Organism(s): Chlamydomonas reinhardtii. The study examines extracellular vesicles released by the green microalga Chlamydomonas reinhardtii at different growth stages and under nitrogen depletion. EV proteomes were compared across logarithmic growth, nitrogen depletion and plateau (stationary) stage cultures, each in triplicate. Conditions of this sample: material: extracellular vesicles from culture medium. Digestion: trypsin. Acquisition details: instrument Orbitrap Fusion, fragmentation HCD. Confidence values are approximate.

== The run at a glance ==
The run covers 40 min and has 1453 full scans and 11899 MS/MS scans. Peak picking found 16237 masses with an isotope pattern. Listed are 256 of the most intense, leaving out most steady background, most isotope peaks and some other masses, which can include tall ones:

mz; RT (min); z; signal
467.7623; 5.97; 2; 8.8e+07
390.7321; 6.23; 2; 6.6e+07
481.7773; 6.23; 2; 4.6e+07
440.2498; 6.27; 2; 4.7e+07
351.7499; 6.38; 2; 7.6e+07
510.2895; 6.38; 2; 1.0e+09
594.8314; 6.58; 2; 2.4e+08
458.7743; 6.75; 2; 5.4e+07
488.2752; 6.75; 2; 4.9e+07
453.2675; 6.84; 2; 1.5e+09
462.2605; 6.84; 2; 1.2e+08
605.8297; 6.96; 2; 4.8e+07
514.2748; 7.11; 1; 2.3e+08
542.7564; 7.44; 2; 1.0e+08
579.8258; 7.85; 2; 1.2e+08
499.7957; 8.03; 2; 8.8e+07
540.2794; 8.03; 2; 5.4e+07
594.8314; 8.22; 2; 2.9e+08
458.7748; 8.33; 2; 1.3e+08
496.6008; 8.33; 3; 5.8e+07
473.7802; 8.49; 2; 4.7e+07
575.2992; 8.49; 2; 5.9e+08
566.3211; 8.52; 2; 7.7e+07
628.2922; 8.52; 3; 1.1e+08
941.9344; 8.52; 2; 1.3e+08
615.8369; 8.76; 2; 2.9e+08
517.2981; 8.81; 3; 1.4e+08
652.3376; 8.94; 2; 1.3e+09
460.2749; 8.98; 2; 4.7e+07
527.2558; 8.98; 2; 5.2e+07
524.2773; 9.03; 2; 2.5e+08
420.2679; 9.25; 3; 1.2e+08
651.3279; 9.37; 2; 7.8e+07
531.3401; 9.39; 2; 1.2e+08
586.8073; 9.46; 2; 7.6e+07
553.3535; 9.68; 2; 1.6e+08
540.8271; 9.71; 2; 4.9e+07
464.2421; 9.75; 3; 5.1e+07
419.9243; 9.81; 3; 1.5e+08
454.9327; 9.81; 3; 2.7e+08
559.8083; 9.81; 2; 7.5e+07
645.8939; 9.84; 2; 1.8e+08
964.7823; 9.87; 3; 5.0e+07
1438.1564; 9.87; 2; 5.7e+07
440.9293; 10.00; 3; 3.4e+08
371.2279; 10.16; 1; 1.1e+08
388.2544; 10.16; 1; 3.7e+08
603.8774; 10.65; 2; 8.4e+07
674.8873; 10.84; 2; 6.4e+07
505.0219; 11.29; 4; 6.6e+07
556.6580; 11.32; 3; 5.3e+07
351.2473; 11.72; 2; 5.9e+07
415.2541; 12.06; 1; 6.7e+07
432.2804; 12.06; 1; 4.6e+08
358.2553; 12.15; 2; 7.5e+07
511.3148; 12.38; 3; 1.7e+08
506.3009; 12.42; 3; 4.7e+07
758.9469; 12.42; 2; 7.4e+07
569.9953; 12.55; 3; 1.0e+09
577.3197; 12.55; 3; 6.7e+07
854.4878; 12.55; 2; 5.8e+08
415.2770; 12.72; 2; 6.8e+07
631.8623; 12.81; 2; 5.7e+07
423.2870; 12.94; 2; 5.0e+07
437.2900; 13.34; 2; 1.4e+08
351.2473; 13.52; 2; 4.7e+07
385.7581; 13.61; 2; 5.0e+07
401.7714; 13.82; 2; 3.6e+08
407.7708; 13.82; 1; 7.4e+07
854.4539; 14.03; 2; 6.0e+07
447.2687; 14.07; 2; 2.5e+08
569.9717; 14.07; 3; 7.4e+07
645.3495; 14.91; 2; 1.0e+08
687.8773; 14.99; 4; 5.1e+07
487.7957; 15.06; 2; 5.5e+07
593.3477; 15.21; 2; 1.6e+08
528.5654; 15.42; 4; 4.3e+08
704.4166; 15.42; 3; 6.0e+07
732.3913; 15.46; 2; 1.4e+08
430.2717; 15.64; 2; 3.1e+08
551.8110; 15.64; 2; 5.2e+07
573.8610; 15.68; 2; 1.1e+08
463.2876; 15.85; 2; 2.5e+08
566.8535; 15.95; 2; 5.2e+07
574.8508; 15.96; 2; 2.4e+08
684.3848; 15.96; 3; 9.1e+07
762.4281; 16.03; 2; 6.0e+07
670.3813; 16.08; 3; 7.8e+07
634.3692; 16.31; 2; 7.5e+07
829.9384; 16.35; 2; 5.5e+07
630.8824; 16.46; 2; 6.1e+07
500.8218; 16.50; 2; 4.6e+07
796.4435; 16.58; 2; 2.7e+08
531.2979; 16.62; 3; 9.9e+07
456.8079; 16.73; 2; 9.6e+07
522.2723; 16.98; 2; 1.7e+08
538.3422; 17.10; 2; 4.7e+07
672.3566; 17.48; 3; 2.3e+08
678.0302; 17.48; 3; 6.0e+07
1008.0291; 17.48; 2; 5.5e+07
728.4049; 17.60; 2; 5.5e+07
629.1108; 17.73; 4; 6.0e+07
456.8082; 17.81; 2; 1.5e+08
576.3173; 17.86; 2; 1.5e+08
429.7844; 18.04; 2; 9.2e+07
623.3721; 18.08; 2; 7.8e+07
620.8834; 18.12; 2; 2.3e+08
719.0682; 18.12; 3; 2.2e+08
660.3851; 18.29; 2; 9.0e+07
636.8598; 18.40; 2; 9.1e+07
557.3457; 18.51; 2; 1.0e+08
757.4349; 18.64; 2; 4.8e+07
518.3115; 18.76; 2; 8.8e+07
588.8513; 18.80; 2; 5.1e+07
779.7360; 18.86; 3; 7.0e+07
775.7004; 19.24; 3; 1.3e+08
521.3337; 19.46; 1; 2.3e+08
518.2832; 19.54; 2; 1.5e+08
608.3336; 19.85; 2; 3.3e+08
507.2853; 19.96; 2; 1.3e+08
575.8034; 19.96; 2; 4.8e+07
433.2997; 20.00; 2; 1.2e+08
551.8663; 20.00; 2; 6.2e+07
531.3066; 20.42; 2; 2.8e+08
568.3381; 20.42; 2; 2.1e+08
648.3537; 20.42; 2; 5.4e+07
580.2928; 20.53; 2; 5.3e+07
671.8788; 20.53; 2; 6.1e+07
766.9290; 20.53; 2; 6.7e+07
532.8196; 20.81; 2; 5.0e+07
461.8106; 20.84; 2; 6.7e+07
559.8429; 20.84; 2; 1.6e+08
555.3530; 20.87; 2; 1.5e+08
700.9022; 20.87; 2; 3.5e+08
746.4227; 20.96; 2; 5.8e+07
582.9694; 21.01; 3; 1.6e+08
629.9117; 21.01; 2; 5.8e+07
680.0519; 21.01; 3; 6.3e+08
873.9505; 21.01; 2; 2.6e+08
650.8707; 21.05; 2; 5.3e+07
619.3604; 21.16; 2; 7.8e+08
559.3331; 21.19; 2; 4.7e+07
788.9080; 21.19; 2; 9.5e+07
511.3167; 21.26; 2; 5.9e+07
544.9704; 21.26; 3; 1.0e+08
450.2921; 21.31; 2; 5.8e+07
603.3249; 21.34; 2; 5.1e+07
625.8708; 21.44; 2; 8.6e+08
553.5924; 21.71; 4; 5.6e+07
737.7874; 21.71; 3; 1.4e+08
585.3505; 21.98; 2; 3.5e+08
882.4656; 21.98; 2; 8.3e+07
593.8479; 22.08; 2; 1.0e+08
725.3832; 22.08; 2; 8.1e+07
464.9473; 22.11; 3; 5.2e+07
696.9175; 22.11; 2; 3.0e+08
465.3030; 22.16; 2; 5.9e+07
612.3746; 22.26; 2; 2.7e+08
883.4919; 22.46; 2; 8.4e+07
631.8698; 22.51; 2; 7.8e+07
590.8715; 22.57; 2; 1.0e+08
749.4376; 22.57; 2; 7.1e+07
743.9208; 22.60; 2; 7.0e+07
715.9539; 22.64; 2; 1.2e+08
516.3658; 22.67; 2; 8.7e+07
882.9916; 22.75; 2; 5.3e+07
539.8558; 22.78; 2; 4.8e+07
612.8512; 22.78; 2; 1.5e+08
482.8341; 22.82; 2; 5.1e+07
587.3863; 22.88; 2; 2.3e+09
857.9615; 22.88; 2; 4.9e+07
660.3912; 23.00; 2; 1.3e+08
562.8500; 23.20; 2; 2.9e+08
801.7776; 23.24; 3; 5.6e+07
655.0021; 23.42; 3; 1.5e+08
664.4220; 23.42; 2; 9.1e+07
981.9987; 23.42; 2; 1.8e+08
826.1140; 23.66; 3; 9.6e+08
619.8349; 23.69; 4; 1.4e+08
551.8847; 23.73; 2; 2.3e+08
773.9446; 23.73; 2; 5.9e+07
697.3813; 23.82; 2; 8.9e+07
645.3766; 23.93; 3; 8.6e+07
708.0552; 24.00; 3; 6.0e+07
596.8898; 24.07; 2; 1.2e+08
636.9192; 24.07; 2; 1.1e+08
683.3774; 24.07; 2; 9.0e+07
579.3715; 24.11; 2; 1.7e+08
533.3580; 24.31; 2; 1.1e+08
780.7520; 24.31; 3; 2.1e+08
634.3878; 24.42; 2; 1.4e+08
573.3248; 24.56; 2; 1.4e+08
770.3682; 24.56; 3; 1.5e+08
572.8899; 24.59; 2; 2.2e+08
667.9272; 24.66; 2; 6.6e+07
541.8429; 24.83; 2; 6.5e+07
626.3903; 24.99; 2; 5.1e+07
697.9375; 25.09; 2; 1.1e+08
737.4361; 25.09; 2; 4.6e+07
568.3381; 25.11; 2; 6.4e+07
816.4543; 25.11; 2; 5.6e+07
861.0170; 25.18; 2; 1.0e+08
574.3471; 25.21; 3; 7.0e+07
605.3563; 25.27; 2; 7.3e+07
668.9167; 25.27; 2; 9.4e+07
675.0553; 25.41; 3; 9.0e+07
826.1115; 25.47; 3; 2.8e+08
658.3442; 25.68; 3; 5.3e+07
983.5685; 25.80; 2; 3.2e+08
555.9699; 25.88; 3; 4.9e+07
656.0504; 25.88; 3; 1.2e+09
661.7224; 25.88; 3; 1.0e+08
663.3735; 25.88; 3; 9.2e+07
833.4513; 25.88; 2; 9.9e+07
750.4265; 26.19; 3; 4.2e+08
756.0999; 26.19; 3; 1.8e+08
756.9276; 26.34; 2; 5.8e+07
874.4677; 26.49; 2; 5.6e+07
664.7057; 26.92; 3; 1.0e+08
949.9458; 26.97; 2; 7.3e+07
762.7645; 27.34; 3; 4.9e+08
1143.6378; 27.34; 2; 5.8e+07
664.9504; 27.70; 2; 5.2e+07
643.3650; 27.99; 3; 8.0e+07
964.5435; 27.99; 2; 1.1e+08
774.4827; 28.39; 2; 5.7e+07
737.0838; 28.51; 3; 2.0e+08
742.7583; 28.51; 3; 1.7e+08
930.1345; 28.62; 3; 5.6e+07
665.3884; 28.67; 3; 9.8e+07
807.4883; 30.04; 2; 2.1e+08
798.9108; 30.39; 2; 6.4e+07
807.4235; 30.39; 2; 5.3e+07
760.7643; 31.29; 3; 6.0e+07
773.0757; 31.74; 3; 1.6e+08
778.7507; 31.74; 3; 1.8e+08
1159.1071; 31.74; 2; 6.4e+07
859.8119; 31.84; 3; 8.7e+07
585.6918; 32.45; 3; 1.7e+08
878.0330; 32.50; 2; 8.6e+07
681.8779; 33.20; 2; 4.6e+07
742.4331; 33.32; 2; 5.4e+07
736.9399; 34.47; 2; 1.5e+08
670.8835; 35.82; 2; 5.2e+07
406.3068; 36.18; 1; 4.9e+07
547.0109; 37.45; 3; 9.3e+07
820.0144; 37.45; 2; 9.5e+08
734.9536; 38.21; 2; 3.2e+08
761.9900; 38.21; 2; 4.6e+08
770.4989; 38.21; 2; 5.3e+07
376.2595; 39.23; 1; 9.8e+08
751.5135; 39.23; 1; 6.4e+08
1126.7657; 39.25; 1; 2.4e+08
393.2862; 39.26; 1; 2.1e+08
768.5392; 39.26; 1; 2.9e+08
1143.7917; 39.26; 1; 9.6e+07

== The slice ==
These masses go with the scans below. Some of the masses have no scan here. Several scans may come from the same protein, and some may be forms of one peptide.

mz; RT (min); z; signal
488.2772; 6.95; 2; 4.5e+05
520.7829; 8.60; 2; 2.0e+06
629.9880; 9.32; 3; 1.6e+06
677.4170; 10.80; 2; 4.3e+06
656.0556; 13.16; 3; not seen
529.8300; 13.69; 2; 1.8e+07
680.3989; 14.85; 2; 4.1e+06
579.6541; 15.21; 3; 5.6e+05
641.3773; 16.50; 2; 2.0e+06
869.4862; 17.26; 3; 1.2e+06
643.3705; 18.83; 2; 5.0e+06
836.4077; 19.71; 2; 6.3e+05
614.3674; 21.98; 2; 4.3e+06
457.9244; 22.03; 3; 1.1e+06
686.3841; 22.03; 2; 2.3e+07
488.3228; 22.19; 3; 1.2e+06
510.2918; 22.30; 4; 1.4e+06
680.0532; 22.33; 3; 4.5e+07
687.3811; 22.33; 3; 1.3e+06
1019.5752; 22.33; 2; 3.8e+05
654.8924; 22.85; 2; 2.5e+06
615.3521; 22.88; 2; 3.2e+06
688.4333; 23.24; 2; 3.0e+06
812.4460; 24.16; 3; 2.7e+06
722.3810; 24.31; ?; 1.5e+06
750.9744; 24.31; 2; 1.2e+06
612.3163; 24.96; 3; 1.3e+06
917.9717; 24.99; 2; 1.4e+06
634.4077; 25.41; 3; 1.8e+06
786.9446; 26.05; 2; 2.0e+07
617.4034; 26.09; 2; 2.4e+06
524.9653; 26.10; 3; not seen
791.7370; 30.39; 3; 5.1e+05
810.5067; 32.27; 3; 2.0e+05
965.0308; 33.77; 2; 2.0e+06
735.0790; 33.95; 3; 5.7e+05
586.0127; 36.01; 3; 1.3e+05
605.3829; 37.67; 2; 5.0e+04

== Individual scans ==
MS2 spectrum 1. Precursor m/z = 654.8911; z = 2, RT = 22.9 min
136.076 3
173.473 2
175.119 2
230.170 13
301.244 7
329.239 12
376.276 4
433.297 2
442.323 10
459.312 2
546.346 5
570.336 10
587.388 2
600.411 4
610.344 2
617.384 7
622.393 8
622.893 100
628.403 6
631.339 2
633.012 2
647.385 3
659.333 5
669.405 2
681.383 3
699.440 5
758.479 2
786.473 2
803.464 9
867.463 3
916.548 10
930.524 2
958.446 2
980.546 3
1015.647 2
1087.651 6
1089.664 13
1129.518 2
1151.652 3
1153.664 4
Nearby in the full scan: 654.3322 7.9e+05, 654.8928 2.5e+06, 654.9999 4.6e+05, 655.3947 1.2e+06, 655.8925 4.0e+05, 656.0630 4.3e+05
Interpretation: (+229.16)-VLWASM(+15.99)K(+229.16)
Conf.: 0.99
Peak identities:
230.170 tag ion
301.244 a1
329.239 b1
376.276 y1
442.323 b2
459.312 y2-CH4SO
546.346 y3-CH4SO
600.411 a3
610.344 y3
617.384 y4-CH4SO
622.893 prec-CH4SO++
628.403 b3
681.383 y4
699.440 b4
758.479 a5
786.473 b5
803.464 y5-CH4SO
867.463 y5
916.548 y6-CH4SO
980.546 y6

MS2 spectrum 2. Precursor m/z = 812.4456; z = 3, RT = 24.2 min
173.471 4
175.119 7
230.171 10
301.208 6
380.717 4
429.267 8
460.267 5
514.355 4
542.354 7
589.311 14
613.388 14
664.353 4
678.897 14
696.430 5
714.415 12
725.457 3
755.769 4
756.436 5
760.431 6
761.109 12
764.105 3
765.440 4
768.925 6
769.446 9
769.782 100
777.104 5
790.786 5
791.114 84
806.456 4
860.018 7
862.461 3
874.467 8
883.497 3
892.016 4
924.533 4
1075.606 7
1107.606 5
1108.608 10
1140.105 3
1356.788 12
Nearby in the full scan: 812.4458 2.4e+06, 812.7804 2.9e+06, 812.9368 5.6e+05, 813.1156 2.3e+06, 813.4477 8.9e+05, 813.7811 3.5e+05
Interpretation: (+229.16)-AQLAM(+15.99)M(+15.99)TAPVVK(+229.16)DEWVR
Conf.: 0.99
Peak identities:
175.119 y1
230.171 tag ion
301.208 b1
429.267 b2
460.267 y3
514.355 a3
542.354 b3
589.311 y4
613.388 b4
678.897 y9++
696.430 b5-CH4SO
714.415 y10++
760.431 b5
791.114 prec-CH4SO+++
1356.788 y9

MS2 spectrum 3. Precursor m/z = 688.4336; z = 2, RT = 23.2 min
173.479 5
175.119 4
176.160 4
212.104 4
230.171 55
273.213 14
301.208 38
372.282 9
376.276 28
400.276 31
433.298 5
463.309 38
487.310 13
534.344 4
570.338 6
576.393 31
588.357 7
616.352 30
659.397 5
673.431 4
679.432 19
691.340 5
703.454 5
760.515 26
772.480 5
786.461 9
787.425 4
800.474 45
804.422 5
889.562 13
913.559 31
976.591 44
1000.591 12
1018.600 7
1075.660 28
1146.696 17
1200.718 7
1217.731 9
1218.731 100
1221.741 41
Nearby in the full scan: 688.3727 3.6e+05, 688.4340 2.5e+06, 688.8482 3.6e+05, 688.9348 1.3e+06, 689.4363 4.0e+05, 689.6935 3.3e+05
Interpretation: (+229.16)-AVSEALLSK(+229.16)
Conf.: 0.99
Peak identities:
230.171 tag ion
273.213 a1
301.208 b1
372.282 a2
376.276 y1
400.276 b2
463.309 y2
487.310 b3
576.393 y3
588.357 a4
616.352 b4
679.432 prec-H2O++
760.515 y5
772.480 a6
800.474 b6
889.562 y6
913.559 b7
976.591 y7
1000.591 b8
1075.660 y8

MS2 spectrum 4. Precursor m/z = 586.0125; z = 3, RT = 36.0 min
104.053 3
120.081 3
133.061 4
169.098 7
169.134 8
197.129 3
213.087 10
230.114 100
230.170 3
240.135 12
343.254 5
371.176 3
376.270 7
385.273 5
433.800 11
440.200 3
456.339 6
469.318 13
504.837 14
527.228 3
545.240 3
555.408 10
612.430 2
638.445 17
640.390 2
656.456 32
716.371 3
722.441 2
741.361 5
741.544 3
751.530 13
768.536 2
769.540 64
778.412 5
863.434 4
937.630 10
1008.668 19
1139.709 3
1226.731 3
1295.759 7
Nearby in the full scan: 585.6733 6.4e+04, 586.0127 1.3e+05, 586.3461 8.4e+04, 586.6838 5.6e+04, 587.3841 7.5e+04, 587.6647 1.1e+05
Interpretation: (+229.16)-LPAELTAAVENAVAR picked at isotope +2
Conf.: 0.25
Close rivals: something unlisted - 0.75
Peak identities:
230.170 tag ion
343.254 b1
640.390 b4

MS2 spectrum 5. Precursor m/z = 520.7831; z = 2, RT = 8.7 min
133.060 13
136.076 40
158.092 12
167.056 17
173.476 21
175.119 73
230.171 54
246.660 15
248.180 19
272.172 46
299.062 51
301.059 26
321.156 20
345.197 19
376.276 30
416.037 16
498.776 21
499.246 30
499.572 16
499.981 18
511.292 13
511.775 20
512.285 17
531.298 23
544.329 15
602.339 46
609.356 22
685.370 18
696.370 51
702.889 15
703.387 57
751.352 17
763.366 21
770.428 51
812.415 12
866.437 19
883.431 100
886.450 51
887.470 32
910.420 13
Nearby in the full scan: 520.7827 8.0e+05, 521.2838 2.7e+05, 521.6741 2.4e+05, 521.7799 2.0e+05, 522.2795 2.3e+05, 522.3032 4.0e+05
Interpretation: (+229.16)-DSVATYR
Conf.: 0.98
Peak identities:
136.076 imm Y
158.092 y1-NH3
175.119 y1
230.171 tag ion
321.156 y2-NH3
345.197 b1
511.775 prec-H2O++
531.298 b3
602.339 b4
685.370 b5-H2O
696.370 y6
703.387 b5
866.437 b6

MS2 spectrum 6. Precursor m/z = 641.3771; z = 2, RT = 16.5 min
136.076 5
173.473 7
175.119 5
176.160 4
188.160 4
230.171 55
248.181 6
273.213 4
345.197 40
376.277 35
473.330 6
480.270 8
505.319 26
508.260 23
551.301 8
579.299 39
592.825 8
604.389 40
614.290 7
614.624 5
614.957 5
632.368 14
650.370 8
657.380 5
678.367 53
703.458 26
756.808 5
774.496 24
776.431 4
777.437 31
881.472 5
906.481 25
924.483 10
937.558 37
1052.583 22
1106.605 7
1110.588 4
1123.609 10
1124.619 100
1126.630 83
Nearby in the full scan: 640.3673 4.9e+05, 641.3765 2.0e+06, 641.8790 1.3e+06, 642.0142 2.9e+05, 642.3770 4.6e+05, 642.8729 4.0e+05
Interpretation: (+229.16)-DYAVVEK(+229.16)
Conf.: 0.99
Peak identities:
136.076 imm Y
230.171 tag ion
345.197 b1
376.277 y1
480.270 a2
505.319 y2
508.260 b2
551.301 a3
579.299 b3
604.389 y3
632.368 prec-H2O++
650.370 a4
678.367 b4
703.458 y4
774.496 y5
777.437 b5
906.481 b6
937.558 y6

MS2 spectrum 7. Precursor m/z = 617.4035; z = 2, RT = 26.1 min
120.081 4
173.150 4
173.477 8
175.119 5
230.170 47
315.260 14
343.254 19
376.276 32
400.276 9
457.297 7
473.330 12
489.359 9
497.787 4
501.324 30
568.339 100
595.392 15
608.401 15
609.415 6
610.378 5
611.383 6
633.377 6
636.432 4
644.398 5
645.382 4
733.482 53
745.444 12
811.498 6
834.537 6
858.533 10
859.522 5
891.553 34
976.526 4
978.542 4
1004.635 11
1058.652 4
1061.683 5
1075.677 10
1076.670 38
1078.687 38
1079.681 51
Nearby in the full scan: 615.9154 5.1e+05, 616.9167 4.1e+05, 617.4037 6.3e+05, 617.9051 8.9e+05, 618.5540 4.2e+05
Interpretation: (+229.16)-IGTPFIK(+229.16)
Conf.: 0.95
Peak identities:
120.081 imm F
230.170 tag ion
315.260 a1
343.254 b1
376.276 y1
400.276 b2
473.330 a3
489.359 y2
501.324 b3
608.401 prec-H2O++
636.432 y3
733.482 y4
745.444 b5
834.537 y5
858.533 b6
891.553 y6

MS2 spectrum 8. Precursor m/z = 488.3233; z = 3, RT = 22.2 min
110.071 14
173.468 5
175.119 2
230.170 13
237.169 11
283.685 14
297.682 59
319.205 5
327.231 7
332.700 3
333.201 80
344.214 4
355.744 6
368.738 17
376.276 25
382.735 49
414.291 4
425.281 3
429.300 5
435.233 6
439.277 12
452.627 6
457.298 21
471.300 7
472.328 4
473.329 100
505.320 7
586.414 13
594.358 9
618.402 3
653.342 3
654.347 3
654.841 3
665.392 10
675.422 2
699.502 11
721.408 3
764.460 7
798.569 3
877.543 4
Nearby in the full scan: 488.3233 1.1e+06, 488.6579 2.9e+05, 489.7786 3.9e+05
Interpretation: (+229.16)-NIHAVLLPK(+229.16)
Conf.: 0.99
Peak identities:
110.071 imm H
230.170 tag ion
237.169 y2++
297.682 b3++
333.201 b4++
344.214 b1
376.276 y1
382.735 b5++
429.300 a2
439.277 b6++
457.298 b2
473.329 y2
586.414 y3
594.358 b3
665.392 b4
699.502 y4
764.460 b5
798.569 y5
877.543 b6

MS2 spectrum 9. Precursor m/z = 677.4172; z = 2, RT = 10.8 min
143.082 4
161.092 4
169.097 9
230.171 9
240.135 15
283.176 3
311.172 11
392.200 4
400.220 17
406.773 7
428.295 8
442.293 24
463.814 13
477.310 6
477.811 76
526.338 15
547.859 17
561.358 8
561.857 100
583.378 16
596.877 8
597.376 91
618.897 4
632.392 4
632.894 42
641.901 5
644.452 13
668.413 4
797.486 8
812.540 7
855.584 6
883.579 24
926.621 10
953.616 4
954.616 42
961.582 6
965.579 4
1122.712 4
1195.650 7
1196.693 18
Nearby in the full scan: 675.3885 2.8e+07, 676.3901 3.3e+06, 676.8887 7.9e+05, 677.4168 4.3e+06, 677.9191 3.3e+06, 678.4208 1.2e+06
Interpretation: (+229.16)-GK(+229.16)PAAAPAAAA
Conf.: 0.99
Peak identities:
143.082 y2-H2O
161.092 y2
169.097 internal-PA
230.171 tag ion
240.135 internal-PAA
311.172 internal-PAAA
400.220 y5
442.293 b5++
477.811 b6++
526.338 b7++
561.857 b8++
597.376 b9++
632.894 b10++
644.452 b2
668.413 prec-H2O++
812.540 b4
855.584 a5
883.579 b5
926.621 a6
954.616 b6
1122.712 b8

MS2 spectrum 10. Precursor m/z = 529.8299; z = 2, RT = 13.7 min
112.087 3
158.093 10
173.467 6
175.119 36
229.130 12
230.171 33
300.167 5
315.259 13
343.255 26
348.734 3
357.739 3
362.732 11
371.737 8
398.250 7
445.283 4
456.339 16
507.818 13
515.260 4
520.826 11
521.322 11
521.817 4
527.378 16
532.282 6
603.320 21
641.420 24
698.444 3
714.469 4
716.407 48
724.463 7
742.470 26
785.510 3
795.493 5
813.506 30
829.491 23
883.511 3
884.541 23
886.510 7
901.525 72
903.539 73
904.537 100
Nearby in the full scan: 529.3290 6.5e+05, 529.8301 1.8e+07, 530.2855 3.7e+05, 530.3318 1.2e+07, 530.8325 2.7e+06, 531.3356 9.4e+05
Interpretation: (+229.16)-LLANTAAR
Conf.: 0.99
Peak identities:
112.087 imm R-NH3
158.093 y1-NH3
175.119 y1
229.130 y2-NH3
230.171 tag ion
300.167 y3-NH3
315.259 a1
343.255 b1
456.339 b2
515.260 y5-NH3
520.826 prec-H2O++
521.322 prec-NH3++
527.378 b3
532.282 y5
603.320 y6
641.420 b4
714.469 a5
716.407 y7
724.463 b5-H2O
742.470 b5
785.510 a6
795.493 b6-H2O
813.506 b6
884.541 b7

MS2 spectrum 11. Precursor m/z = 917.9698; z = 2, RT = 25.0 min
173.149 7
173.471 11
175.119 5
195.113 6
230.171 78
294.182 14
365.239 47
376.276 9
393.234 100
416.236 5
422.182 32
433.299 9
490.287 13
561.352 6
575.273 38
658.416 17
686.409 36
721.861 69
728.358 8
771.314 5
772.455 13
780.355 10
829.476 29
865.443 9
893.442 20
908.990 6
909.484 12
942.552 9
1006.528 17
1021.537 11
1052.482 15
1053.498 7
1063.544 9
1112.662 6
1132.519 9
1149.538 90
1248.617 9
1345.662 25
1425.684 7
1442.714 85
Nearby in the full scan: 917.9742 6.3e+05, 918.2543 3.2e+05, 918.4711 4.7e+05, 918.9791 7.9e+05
Interpretation: (+229.16)-YPPVPPAIAYDSC(+57.02)R
Conf.: 0.99
Peak identities:
175.119 y1
195.113 internal-PP
230.171 tag ion
294.182 internal-PPV
365.239 a1
393.234 b1
422.182 y3
490.287 b2
575.273 y10++
658.416 a4
686.409 b4
721.861 y13++
771.314 y6
1052.482 y9
1132.519 y10-NH3
1149.538 y10
1248.617 y11
1345.662 y12
1425.684 y13-NH3
1442.714 y13

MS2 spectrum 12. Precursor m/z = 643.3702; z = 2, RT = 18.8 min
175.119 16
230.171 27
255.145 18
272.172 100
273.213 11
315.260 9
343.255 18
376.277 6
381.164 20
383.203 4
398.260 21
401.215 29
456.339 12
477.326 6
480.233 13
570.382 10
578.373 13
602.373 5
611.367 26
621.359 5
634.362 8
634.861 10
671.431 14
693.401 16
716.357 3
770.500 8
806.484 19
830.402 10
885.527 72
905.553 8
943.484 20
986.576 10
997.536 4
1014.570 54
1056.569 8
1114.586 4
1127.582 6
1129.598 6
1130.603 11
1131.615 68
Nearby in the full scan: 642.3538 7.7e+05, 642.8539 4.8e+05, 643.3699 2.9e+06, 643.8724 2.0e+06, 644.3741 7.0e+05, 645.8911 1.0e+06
Interpretation: (+229.16)-LLNTVDEPR
Conf.: 0.99
Peak identities:
175.119 y1
230.171 tag ion
255.145 y2-NH3
272.172 y2
315.260 a1
343.255 b1
383.203 y3-H2O
401.215 y3
456.339 b2
570.382 b3
634.362 prec-H2O++
634.861 prec-NH3++
671.431 b4
716.357 y6
770.500 b5
830.402 y7
885.527 b6
943.484 y8
986.576 a7
997.536 b7-NH3
1014.570 b7

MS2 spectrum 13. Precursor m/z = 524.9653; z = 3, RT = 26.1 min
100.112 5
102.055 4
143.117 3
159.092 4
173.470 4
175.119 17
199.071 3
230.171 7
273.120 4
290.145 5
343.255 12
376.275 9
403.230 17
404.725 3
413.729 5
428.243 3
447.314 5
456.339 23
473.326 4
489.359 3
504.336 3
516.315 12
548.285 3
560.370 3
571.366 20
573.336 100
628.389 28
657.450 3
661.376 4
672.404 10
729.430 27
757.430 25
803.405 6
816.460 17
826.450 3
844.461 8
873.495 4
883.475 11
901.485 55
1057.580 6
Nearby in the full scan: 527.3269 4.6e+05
Interpretation: (+229.16)-LLN(+0.98)GESGVGLIDR
Conf.: 0.99
Peak identities:
102.055 imm E
175.119 y1
230.171 tag ion
273.120 y2-NH3
290.145 y2
343.255 b1
403.230 y3
456.339 b2
516.315 y4
571.366 b3
573.336 y5
628.389 b4
672.404 y6
729.430 y7
757.430 b5
816.460 y8
826.450 b6-H2O
844.461 b6
873.495 a7
883.475 b7-H2O
901.485 b7
1057.580 b9

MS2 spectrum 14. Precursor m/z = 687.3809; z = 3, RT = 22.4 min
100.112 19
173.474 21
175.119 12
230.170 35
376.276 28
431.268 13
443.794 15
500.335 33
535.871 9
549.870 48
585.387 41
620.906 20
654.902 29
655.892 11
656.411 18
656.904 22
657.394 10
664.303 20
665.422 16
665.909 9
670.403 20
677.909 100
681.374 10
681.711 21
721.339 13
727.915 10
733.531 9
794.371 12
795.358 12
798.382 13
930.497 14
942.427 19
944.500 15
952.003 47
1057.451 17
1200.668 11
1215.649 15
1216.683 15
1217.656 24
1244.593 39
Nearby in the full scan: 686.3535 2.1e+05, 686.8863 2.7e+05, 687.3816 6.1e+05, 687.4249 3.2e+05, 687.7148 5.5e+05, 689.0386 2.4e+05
Interpretation: (+229.16)-NFDDENLIDK(+229.16)K(+229.16) plus a sodium ion in place of a proton (+21.982 Da), site not determined
Conf.: 0.40
Close rivals: something unlisted - 0.60
Peak identities:
230.170 tag ion
376.276 y1
670.403 y7++
681.374 prec-H2O+++
681.711 prec-NH3+++
721.339 b4
727.915 y8++
733.531 y2

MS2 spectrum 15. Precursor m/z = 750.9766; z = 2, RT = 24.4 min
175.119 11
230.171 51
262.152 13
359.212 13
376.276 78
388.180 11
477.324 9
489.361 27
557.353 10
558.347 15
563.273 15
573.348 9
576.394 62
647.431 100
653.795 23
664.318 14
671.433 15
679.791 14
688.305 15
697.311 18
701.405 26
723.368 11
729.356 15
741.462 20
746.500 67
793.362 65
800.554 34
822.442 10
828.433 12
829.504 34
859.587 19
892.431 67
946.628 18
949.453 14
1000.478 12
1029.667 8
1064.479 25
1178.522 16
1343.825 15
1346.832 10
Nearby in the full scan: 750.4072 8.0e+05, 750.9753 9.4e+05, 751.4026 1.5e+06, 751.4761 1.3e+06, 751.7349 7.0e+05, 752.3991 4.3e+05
Interpretation: (+229.16)-ELTQPLLTK(+229.16)
Conf.: 0.99
Peak identities:
230.171 tag ion
359.212 b1
376.276 y1
477.324 y2
573.348 b3
701.405 b4
800.554 y5
1029.667 y7
Another precursor seems to contribute: (+229.16)-DAM(+15.99)TEVGDNQSLVASLK(+229.16) (3+), giving y2 489.361, b3 563.273, y3 576.394, y4 647.431, b4 664.318, y5 746.500, b5 793.362, y6 859.587, b6 892.431, b7 949.453, b8 1064.479, b9 1178.522

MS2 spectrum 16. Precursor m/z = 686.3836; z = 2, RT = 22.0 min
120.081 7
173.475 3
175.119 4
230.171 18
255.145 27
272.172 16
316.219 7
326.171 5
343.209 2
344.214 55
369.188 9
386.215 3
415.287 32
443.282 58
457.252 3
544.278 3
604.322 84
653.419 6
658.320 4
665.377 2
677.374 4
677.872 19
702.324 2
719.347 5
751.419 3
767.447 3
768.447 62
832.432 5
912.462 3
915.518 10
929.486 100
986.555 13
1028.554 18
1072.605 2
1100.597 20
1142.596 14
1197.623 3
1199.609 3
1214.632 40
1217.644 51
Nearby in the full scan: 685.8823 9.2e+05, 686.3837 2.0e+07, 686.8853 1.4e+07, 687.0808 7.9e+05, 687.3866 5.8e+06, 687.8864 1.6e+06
Interpretation: (+229.16)-NVPIDFANPR
Conf.: 0.99
Peak identities:
120.081 imm F
175.119 y1
230.171 tag ion
255.145 y2-NH3
272.172 y2
316.219 a1
326.171 internal-PID
344.214 b1
369.188 y3-NH3
386.215 y3
415.287 a2
443.282 b2
457.252 y4
544.278 internal-PIDFA
604.322 y5
653.419 b4
658.320 internal-PIDFAN
677.374 prec-H2O++
677.872 prec-NH3++
702.324 y6-NH3
719.347 y6
751.419 b5-NH3
768.447 b5
832.432 y7
912.462 y8-NH3
915.518 b6
929.486 y8
986.555 b7
1028.554 y9
1072.605 a8
1100.597 b8

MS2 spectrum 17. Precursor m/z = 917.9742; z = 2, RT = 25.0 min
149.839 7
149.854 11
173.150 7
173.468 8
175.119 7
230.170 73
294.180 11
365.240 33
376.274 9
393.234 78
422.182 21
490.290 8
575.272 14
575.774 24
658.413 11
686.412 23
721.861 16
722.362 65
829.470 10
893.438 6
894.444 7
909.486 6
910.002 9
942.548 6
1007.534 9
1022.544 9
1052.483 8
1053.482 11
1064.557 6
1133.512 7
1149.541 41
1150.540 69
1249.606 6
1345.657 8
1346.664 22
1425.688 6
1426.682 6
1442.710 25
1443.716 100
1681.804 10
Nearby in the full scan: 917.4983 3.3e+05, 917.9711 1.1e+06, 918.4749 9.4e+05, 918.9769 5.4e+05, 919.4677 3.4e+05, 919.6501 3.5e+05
The same precursor as scan 11 and at about the same time. Shared peaks include that scan's y1, y3, y9, y10, y10++, y12, y13 and y13++.
Interpretation: (+229.16)-YPPVPPAIAYDSC(+57.02)R
Conf.: 0.90
Peak identities:
175.119 y1
230.170 tag ion
294.180 internal-PPV
365.240 a1
393.234 b1
422.182 y3
490.290 b2
575.272 y10++
658.413 a4
686.412 b4
721.861 y13++
1052.483 y9
1149.541 y10
1345.657 y12
1425.688 y13-NH3
1426.682 y13-NH3 M+1
1442.710 y13

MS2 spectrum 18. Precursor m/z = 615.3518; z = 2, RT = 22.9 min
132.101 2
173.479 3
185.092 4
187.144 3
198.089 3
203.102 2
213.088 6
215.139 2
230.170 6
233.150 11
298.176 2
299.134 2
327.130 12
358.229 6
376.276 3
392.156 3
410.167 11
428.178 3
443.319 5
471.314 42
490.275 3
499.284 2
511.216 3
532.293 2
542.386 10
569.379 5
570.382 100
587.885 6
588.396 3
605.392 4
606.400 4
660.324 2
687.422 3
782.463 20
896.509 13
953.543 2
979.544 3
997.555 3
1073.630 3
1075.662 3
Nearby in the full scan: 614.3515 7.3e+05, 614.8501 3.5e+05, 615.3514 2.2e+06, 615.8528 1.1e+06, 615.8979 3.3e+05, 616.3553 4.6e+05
Interpretation: (+229.16)-GALVPDNTTI
Conf.: 0.99
Peak identities:
132.101 y1
185.092 internal-PD-CO
203.102 internal-TT
213.088 internal-PD
215.139 y2-H2O
230.170 tag ion
233.150 y2
327.130 internal-PDN
358.229 b2
428.178 internal-PDNT
443.319 a3
471.314 b3
542.386 a4
570.382 b4
660.324 y6
782.463 b6
896.509 b7
979.544 b8-H2O
997.555 b8

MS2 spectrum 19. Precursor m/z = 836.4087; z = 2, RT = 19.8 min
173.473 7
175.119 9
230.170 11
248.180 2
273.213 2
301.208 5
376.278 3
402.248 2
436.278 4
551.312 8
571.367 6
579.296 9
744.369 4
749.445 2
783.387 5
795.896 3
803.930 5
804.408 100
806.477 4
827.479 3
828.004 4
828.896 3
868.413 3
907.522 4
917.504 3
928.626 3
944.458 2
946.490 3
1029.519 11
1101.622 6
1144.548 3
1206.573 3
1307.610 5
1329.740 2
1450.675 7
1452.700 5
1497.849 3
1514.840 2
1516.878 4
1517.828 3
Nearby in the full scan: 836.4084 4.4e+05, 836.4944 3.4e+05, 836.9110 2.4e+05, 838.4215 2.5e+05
Interpretation: (+229.16)-AYDM(+15.99)AALC(+57.02)ELNR
Conf.: 0.90
Peak identities:
175.119 y1
230.170 tag ion
273.213 a1
301.208 b1
402.248 y3
436.278 a2
551.312 a3
579.296 b3
804.408 y6
868.413 b6
917.504 b7-CH4SO
946.490 y8
1029.519 y9-CH4SO
1144.548 y10-CH4SO
1206.573 b9-CH4SO
1307.610 y11-CH4SO

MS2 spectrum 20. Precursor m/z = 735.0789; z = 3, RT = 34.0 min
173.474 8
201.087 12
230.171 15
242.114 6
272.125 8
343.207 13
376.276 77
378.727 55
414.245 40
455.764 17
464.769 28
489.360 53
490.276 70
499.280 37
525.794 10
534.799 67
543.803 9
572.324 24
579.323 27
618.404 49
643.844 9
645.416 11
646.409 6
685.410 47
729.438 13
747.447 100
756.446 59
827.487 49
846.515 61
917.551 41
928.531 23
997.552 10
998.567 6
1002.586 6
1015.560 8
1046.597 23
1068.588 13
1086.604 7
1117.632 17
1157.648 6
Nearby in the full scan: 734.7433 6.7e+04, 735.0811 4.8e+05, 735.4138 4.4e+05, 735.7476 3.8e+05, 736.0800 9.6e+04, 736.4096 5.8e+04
Interpretation: (+229.16)-AAEALAATSAAEAVEELK(+229.16)
Conf.: 0.99
Peak identities:
201.087 internal-AE
230.171 tag ion
272.125 internal-AEA
376.276 y1
489.360 y2
572.324 b4
618.404 y3
685.410 b5
729.438 y4-H2O
747.447 y4
756.446 b6
827.487 b7
846.515 y5
917.551 y6
928.531 b8
997.552 b9-H2O
1015.560 b9
1046.597 y7
1068.588 b10-H2O
1086.604 b10
1117.632 y8
1157.648 b11

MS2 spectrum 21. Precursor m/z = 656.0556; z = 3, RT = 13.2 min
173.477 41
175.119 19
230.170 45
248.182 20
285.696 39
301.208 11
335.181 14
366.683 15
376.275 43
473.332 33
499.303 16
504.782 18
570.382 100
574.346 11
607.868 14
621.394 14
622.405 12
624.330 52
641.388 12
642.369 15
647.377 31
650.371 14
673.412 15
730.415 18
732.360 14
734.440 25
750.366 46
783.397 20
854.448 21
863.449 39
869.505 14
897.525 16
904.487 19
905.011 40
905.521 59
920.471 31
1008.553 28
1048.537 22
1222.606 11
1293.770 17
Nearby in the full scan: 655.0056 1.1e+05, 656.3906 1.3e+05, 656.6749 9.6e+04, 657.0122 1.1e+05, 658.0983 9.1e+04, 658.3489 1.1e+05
Interpretation: (+229.16)-AATTVPNK(+229.16)PEPVQR
Conf.: 0.90
Peak identities:
175.119 y1
230.170 tag ion
301.208 b1
499.303 y4
574.346 b4
621.394 b8++
647.377 y9++
650.371 prec-NH3+++
673.412 b5
734.440 b10++
1293.770 y9

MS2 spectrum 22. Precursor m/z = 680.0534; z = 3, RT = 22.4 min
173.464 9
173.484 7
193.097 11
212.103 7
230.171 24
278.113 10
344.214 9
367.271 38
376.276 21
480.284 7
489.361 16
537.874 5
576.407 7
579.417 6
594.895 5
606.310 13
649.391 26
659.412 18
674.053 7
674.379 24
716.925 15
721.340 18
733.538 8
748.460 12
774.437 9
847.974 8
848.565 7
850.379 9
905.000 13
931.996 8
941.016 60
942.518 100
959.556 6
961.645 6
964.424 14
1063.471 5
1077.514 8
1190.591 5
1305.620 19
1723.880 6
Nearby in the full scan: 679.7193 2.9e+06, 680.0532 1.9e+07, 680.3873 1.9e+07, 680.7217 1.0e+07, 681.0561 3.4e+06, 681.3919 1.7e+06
Interpretation: (+229.16)-NFDDENLIDK(+229.16)K(+229.16)
Conf.: 0.99
Peak identities:
230.171 tag ion
344.214 b1
367.271 y2++
376.276 y1
537.874 y5++
594.895 y6++
606.310 b3
659.412 y7++
674.053 prec-H2O+++
674.379 prec-NH3+++
716.925 y8++
721.340 b4
733.538 y2
774.437 y9++
847.974 y10++
848.565 y3
850.379 b5
961.645 y4
964.424 b6
1077.514 b7
1190.591 b8
1305.620 b9

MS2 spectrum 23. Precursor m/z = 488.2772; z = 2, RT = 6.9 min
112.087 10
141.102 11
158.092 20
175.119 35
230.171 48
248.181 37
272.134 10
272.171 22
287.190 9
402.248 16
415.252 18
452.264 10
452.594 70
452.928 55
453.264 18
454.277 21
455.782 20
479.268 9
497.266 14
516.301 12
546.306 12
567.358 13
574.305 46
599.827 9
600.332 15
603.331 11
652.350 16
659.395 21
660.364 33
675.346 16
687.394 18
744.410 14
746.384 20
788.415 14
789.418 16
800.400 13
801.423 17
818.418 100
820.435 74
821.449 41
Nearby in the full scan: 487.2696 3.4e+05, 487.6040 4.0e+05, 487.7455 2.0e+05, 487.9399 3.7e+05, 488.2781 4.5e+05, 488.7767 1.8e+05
Interpretation: (+229.16)-AGSELGGR
Conf.: 0.99
Peak identities:
112.087 imm R-NH3
158.092 y1-NH3
175.119 y1
230.171 tag ion
272.134 y3-NH3
402.248 y4
479.268 prec-H2O++
546.306 a4
574.305 b4
659.395 a5
675.346 y7
687.394 b5
744.410 b6

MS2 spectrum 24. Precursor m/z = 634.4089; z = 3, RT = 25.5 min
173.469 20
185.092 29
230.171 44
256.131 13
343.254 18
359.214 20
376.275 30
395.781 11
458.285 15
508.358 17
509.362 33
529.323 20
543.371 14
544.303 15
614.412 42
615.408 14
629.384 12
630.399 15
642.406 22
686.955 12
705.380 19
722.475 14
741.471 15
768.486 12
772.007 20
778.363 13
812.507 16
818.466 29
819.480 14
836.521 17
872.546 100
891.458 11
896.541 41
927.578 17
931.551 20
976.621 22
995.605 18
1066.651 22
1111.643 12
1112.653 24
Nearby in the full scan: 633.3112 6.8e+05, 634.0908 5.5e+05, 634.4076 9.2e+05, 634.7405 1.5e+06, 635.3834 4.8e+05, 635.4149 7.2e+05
Interpretation: (+229.16)-EVAIVALGEGK(+229.16)K(+229.16)
Conf.: 0.99
Peak identities:
230.171 tag ion
359.214 b1
376.275 y1
395.781 y3++
458.285 b2
529.323 b3
614.412 a4
630.399 y8++
642.406 b4
686.955 y9++
722.475 y10++
741.471 b5
772.007 y11++
812.507 b6
976.621 y5
1111.643 b9

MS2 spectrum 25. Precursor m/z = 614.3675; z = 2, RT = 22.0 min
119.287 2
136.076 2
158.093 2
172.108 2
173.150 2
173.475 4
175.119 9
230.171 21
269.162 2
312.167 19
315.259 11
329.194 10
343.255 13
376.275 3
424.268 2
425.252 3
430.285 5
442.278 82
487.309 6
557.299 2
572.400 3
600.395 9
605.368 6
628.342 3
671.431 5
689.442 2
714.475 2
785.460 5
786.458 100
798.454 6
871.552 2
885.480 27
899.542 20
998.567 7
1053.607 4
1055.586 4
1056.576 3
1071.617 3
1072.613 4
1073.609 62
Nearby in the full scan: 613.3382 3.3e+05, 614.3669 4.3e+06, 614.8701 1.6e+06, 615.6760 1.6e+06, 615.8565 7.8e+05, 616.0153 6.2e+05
Interpretation: (+229.16)-ISGIADLPGR
Conf.: 0.99
Peak identities:
158.093 y1-NH3
175.119 y1
230.171 tag ion
312.167 y3-NH3
315.259 a1
329.194 y3
343.255 b1
424.268 y4-H2O
425.252 y4-NH3
430.285 b2
442.278 y4
487.309 b3
572.400 a4
600.395 b4
605.368 prec-H2O++
628.342 y6
671.431 b5
786.458 b6
798.454 y8
871.552 a7
885.480 y9
899.542 b7
1053.607 b9

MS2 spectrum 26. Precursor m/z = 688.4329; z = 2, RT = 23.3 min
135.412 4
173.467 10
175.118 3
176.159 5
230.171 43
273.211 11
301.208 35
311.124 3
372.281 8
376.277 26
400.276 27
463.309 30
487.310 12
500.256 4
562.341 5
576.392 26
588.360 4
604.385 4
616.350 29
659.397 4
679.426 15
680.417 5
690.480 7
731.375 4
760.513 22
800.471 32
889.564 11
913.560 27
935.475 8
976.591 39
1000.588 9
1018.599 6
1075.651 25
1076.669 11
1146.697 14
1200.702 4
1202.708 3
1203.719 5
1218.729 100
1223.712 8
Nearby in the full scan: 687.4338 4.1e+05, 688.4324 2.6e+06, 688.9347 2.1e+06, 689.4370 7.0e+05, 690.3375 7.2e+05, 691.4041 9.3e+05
Same precursor as scan 3 and at about the same time. The peaks in common include scan 3's b8, y1, y2, y3, y5, y6, y7 and y8.
Interpretation: (+229.16)-AVSEALLSK(+229.16)
Conf.: 0.99
Peak identities:
230.171 tag ion
273.211 a1
301.208 b1
372.281 a2
376.277 y1
400.276 b2
463.309 y2
487.310 b3
576.392 y3
588.360 a4
616.350 b4
679.426 prec-H2O++
760.513 y5
800.471 b6
889.564 y6
913.560 b7
976.591 y7
1000.588 b8
1075.651 y8

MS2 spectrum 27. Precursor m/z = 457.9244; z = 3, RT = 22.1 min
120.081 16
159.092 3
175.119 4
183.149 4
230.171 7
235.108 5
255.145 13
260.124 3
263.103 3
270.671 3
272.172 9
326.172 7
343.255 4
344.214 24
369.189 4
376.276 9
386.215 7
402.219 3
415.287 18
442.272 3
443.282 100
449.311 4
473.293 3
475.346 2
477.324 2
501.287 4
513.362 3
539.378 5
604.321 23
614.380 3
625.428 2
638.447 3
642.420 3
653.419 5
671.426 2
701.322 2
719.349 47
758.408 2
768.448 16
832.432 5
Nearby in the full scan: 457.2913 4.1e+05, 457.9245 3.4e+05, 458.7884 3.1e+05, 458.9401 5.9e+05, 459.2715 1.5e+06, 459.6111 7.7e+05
Same neutral mass as scan 16, in a different charge state and at about the same time. The peaks in common include scan 16's b4, b5, y1, y2, y3, y5, y6 and y7.
Interpretation: (+229.16)-NVPIDFANPR
Conf.: 0.99
Peak identities:
120.081 imm F
175.119 y1
230.171 tag ion
235.108 internal-DF-CO
255.145 y2-NH3
263.103 internal-DF
272.172 y2
326.172 internal-PID
344.214 b1
369.189 y3-NH3
386.215 y3
415.287 a2
443.282 b2
604.321 y5
625.428 a4
653.419 b4
719.349 y6
768.448 b5
832.432 y7

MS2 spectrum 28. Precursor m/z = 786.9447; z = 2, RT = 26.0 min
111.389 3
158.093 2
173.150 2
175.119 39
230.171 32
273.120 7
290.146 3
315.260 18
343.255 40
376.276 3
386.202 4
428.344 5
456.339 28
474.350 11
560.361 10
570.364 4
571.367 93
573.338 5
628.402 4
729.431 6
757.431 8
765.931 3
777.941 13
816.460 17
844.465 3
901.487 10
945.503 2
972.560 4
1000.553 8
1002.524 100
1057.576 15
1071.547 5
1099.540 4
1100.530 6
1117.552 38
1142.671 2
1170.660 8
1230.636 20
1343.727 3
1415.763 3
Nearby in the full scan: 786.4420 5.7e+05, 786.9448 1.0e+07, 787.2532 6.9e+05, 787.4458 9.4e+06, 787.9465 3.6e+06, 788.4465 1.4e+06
The same neutral mass as scan 13, at another charge and at about the same time. Shared peaks include that scan's b6, b7, b9, y1, y2, y5, y7 and y8.
Interpretation: (+229.16)-LLN(+0.98)GESGVGLIDR
Conf.: 0.99
Peak identities:
158.093 y1-NH3
175.119 y1
230.171 tag ion
273.120 y2-NH3
290.146 y2
315.260 a1
343.255 b1
386.202 y3-NH3
428.344 a2
456.339 b2
571.367 b3
573.338 y5
729.431 y7
757.431 b5
777.941 prec-H2O++
816.460 y8
844.465 b6
901.487 b7
945.503 y9
972.560 a8
1000.553 b8
1002.524 y10
1057.576 b9
1099.540 y11-H2O
1100.530 y11-NH3
1117.552 y11
1142.671 a10
1170.660 b10
1230.636 y12

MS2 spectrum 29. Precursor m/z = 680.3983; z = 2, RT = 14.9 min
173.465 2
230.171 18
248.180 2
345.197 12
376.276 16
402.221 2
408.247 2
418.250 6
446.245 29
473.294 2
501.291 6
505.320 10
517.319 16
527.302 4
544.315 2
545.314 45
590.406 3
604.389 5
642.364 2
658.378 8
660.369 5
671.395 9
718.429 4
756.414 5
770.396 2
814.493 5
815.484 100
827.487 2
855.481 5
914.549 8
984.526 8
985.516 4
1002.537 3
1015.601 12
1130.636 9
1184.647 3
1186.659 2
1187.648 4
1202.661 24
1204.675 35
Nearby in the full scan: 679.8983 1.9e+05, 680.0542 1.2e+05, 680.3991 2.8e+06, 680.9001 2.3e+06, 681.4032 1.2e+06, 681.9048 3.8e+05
Interpretation: (+229.16)-DTVPNVEK(+229.16)
Conf.: 0.99
Peak identities:
230.171 tag ion
345.197 b1
376.276 y1
408.247 y5++
418.250 a2
446.245 b2
505.320 y2
517.319 a3
527.302 b3-H2O
545.314 b3
604.389 y3
642.364 b4
671.395 prec-H2O++
718.429 y4
756.414 b5
815.484 y5
827.487 a6
855.481 b6
914.549 y6
984.526 b7
1015.601 y7

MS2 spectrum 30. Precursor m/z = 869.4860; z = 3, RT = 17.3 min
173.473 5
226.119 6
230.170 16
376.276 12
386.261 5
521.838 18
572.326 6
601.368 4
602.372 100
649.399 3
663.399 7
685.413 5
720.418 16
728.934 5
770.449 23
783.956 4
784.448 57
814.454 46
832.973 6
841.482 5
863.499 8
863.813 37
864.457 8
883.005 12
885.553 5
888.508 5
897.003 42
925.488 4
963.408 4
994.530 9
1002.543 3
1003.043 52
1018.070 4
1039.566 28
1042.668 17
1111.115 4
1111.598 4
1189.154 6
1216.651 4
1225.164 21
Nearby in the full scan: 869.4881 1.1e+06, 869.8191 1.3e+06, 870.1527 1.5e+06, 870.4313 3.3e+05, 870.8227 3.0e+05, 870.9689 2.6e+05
Interpretation: (+229.16)-GVGELK(+229.16)PGENQPQPDPEK(+229.16)
Conf.: 0.99
Peak identities:
226.119 internal-QP
230.170 tag ion
376.276 y1
386.261 b2
521.838 b6++
572.326 b4
602.372 y3
663.399 b9++
685.413 b5
720.418 b10++
784.448 b11++
814.454 y5
832.973 b12++
863.813 prec-NH3+++
897.003 b13++
925.488 y6-NH3
994.530 b15-NH3++
1003.043 b15++
1018.070 y14++
1039.566 y7
1042.668 b6

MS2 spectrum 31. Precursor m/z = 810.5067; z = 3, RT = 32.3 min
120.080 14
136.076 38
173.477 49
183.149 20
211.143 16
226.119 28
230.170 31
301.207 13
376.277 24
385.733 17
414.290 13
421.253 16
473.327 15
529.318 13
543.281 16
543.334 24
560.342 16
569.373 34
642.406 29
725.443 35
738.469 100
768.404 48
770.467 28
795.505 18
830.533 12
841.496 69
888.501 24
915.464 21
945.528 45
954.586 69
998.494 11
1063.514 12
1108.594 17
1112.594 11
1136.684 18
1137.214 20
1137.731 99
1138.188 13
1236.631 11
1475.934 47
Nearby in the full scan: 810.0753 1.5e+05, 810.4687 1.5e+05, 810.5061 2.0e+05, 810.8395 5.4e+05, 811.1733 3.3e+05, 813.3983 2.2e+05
Interpretation: (+229.16)-ALEVQALPGALPAQLVRPK(+229.16)
Conf.: 0.99
Peak identities:
183.149 internal-LP-CO
211.143 internal-LP
226.119 internal-PGA
230.170 tag ion
301.207 b1
376.277 y1
414.290 b2
473.327 y2
543.334 b3
569.373 y8++
642.406 b4
738.469 y12++
770.467 b5
830.533 y14++
841.496 b6
954.586 b7
1137.731 y8
1475.934 y12

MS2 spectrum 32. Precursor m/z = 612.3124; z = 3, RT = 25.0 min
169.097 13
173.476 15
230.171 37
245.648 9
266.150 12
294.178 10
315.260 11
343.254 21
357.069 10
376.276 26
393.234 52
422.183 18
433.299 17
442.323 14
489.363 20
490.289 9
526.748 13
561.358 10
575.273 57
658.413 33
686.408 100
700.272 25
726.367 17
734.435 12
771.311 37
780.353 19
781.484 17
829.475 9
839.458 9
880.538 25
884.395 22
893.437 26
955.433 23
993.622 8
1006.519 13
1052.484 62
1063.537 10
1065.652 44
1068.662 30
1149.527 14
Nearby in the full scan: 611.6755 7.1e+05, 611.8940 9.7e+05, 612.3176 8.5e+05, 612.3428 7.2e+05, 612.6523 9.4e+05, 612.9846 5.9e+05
Same neutral mass as scan 11, in a different charge state and at about the same time. The peaks in common include scan 11's b1, b2, b4, y3, y6, y9 and y10++.
Interpretation: (+229.16)-YPPVPPAIAYDSC(+57.02)R
Conf.: 0.90
Peak identities:
169.097 internal-PA
230.171 tag ion
266.150 internal-PPA
393.234 b1
422.183 y3
490.289 b2
526.748 y9++
575.273 y10++
658.413 a4
686.408 b4
700.272 y5
771.311 y6
884.395 y7
955.433 y8
1052.484 y9

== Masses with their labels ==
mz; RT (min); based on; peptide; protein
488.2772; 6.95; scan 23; (+229.16)-AGSELGGR; RRM domain-containing protein (A0A2K3DNK6)
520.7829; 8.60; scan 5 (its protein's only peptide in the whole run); (+229.16)-DSVATYR; PH domain-containing protein (A0A2K3CT15) (rests on one peptide)
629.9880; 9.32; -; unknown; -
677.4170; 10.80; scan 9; (+229.16)-GK(+229.16)PAAAPAAAA; RRM domain-containing protein (A0A2K3DNK6)
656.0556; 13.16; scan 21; (+229.16)-AATTVPNK(+229.16)PEPVQR; 6-phosphogluconolactonase (A0A2K3E6Y0)
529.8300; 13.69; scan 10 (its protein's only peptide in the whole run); (+229.16)-LLANTAAR; Uncharacterized protein (A0A2K3CV38) (rests on one peptide)
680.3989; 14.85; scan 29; (+229.16)-DTVPNVEK(+229.16); Vacuolar protein sorting-associated protein 28 homolog (A8J3R6)
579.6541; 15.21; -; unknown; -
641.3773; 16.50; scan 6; (+229.16)-DYAVVEK(+229.16); Protein kinase domain-containing protein (A0A2K3CNV4)
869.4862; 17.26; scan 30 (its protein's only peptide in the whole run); (+229.16)-GVGELK(+229.16)PGENQPQPDPEK(+229.16); Uncharacterized protein (A8HXM1) (rests on one peptide)
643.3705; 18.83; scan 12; (+229.16)-LLNTVDEPR; Ionotropic glutamate receptor C-terminal domain-containing protein (A0A2K3CUR4)
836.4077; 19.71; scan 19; (+229.16)-AYDM(+15.99)AALC(+57.02)ELNR; Protein kinase domain-containing protein (A0A2K3CNV4)
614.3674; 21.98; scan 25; (+229.16)-ISGIADLPGR; Ionotropic glutamate receptor C-terminal domain-containing protein (A0A2K3CUR4)
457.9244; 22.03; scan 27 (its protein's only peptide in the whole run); (+229.16)-NVPIDFANPR; Pherophorin domain-containing protein (A0A2K3DM66) (rests on one peptide)
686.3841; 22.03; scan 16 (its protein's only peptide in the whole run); (+229.16)-NVPIDFANPR; Pherophorin domain-containing protein (A0A2K3DM66) (rests on one peptide)
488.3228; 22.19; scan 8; (+229.16)-NIHAVLLPK(+229.16); H2A-II
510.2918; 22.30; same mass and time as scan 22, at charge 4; (+229.16)-NFDDENLIDK(+229.16)K(+229.16); 3-oxoacyl-[acyl-carrier-protein] synthase (A0A2K3D7U3)
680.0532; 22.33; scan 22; (+229.16)-NFDDENLIDK(+229.16)K(+229.16); 3-oxoacyl-[acyl-carrier-protein] synthase (A0A2K3D7U3)
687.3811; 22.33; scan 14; (+229.16)-NFDDENLIDK(+229.16)K(+229.16) with a sodium ion in place of a proton (+21.982 Da); the site is not settled (only a guess); 3-oxoacyl-[acyl-carrier-protein] synthase (A0A2K3D7U3), if the peptide is right
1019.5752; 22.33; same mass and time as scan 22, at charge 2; (+229.16)-NFDDENLIDK(+229.16)K(+229.16); 3-oxoacyl-[acyl-carrier-protein] synthase (A0A2K3D7U3)
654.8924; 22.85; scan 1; (+229.16)-VLWASM(+15.99)K(+229.16); Vacuolar protein sorting-associated protein 28 homolog (A8J3R6)
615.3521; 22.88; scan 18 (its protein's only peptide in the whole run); (+229.16)-GALVPDNTTI; Glucose-1-phosphate adenylyltransferase (A0A2K3CZF3) (rests on one peptide)
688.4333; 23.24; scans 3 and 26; (+229.16)-AVSEALLSK(+229.16); 6-phosphogluconolactonase (A0A2K3E6Y0)
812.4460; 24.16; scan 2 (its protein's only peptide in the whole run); (+229.16)-AQLAM(+15.99)M(+15.99)TAPVVK(+229.16)DEWVR; GPR1/FUN34/yaaH family protein (A0A2K3CP19) (rests on one peptide)
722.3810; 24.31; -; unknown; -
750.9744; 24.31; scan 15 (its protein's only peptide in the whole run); (+229.16)-ELTQPLLTK(+229.16); Amino acid transporter transmembrane domain-containing protein (A0A2K3DMY8) (rests on one peptide)
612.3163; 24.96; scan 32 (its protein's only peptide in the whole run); (+229.16)-YPPVPPAIAYDSC(+57.02)R; Pyrrolo-quinoline quinone repeat domain-containing protein (A0A2K3CSJ0) (rests on one peptide)
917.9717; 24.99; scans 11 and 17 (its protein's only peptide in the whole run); (+229.16)-YPPVPPAIAYDSC(+57.02)R; Pyrrolo-quinoline quinone repeat domain-containing protein (A0A2K3CSJ0) (rests on one peptide)
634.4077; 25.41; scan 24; (+229.16)-EVAIVALGEGK(+229.16)K(+229.16); 6-phosphogluconolactonase (A0A2K3E6Y0)
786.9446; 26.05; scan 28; (+229.16)-LLN(+0.98)GESGVGLIDR; 3-oxoacyl-[acyl-carrier-protein] synthase (A0A2K3D7U3)
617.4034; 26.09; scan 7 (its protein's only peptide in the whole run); (+229.16)-IGTPFIK(+229.16); ABC transporter domain-containing protein (A0A2K3E204) (rests on one peptide)
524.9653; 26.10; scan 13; (+229.16)-LLN(+0.98)GESGVGLIDR; 3-oxoacyl-[acyl-carrier-protein] synthase (A0A2K3D7U3)
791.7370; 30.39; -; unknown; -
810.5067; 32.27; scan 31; (+229.16)-ALEVQALPGALPAQLVRPK(+229.16); 6-phosphogluconolactonase (A0A2K3E6Y0)
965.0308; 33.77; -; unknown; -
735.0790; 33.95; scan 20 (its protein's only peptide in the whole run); (+229.16)-AAEALAATSAAEAVEELK(+229.16); RSP2 (rests on one peptide)
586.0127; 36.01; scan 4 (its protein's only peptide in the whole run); (+229.16)-LPAELTAAVENAVAR picked at isotope +2 (only a guess); RNJ1, if the peptide is right (rests on one peptide)
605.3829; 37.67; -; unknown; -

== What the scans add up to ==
- Scans 1 and 29: 2 peptides of Vacuolar protein sorting-associated protein 28 homolog (CHLRE_16g678100v5, A8J3R6). These scans cover residues 76-90 of its 225 residues.
- Scans 3, 21, 24, 26 and 31: 4 peptides of 6-phosphogluconolactonase (CHLRE_01g034400v5, A0A2K3E6Y0). These scans cover residues 28-41, 192-200, 303-314 and 320-338 of its 370 residues.
- Scans 6 and 19: 2 peptides of Protein kinase domain-containing protein (CHLRE_17g700133v5, A0A2K3CNV4). These scans cover residues 246-252 and 277-288 of its 733 residues.
- Scans 9 and 23: 2 peptides of RRM domain-containing protein (CHLRE_06g275100v5, A0A2K3DNK6). These scans cover residues 120-130 and 308-315 of its 519 residues.
- Scans 12 and 25: 2 peptides of Ionotropic glutamate receptor C-terminal domain-containing protein (CHLRE_16g685650v5, A0A2K3CUR4). These scans cover residues 202-210 and 251-260 of its 701 residues.
- Scans 13, 22 and 28: 2 peptides of 3-oxoacyl-[acyl-carrier-protein] synthase (CHLRE_11g467723v5, A0A2K3D7U3). These scans cover residues 61-73 and 89-99 of its 454 residues. Scan 14 may belong here too.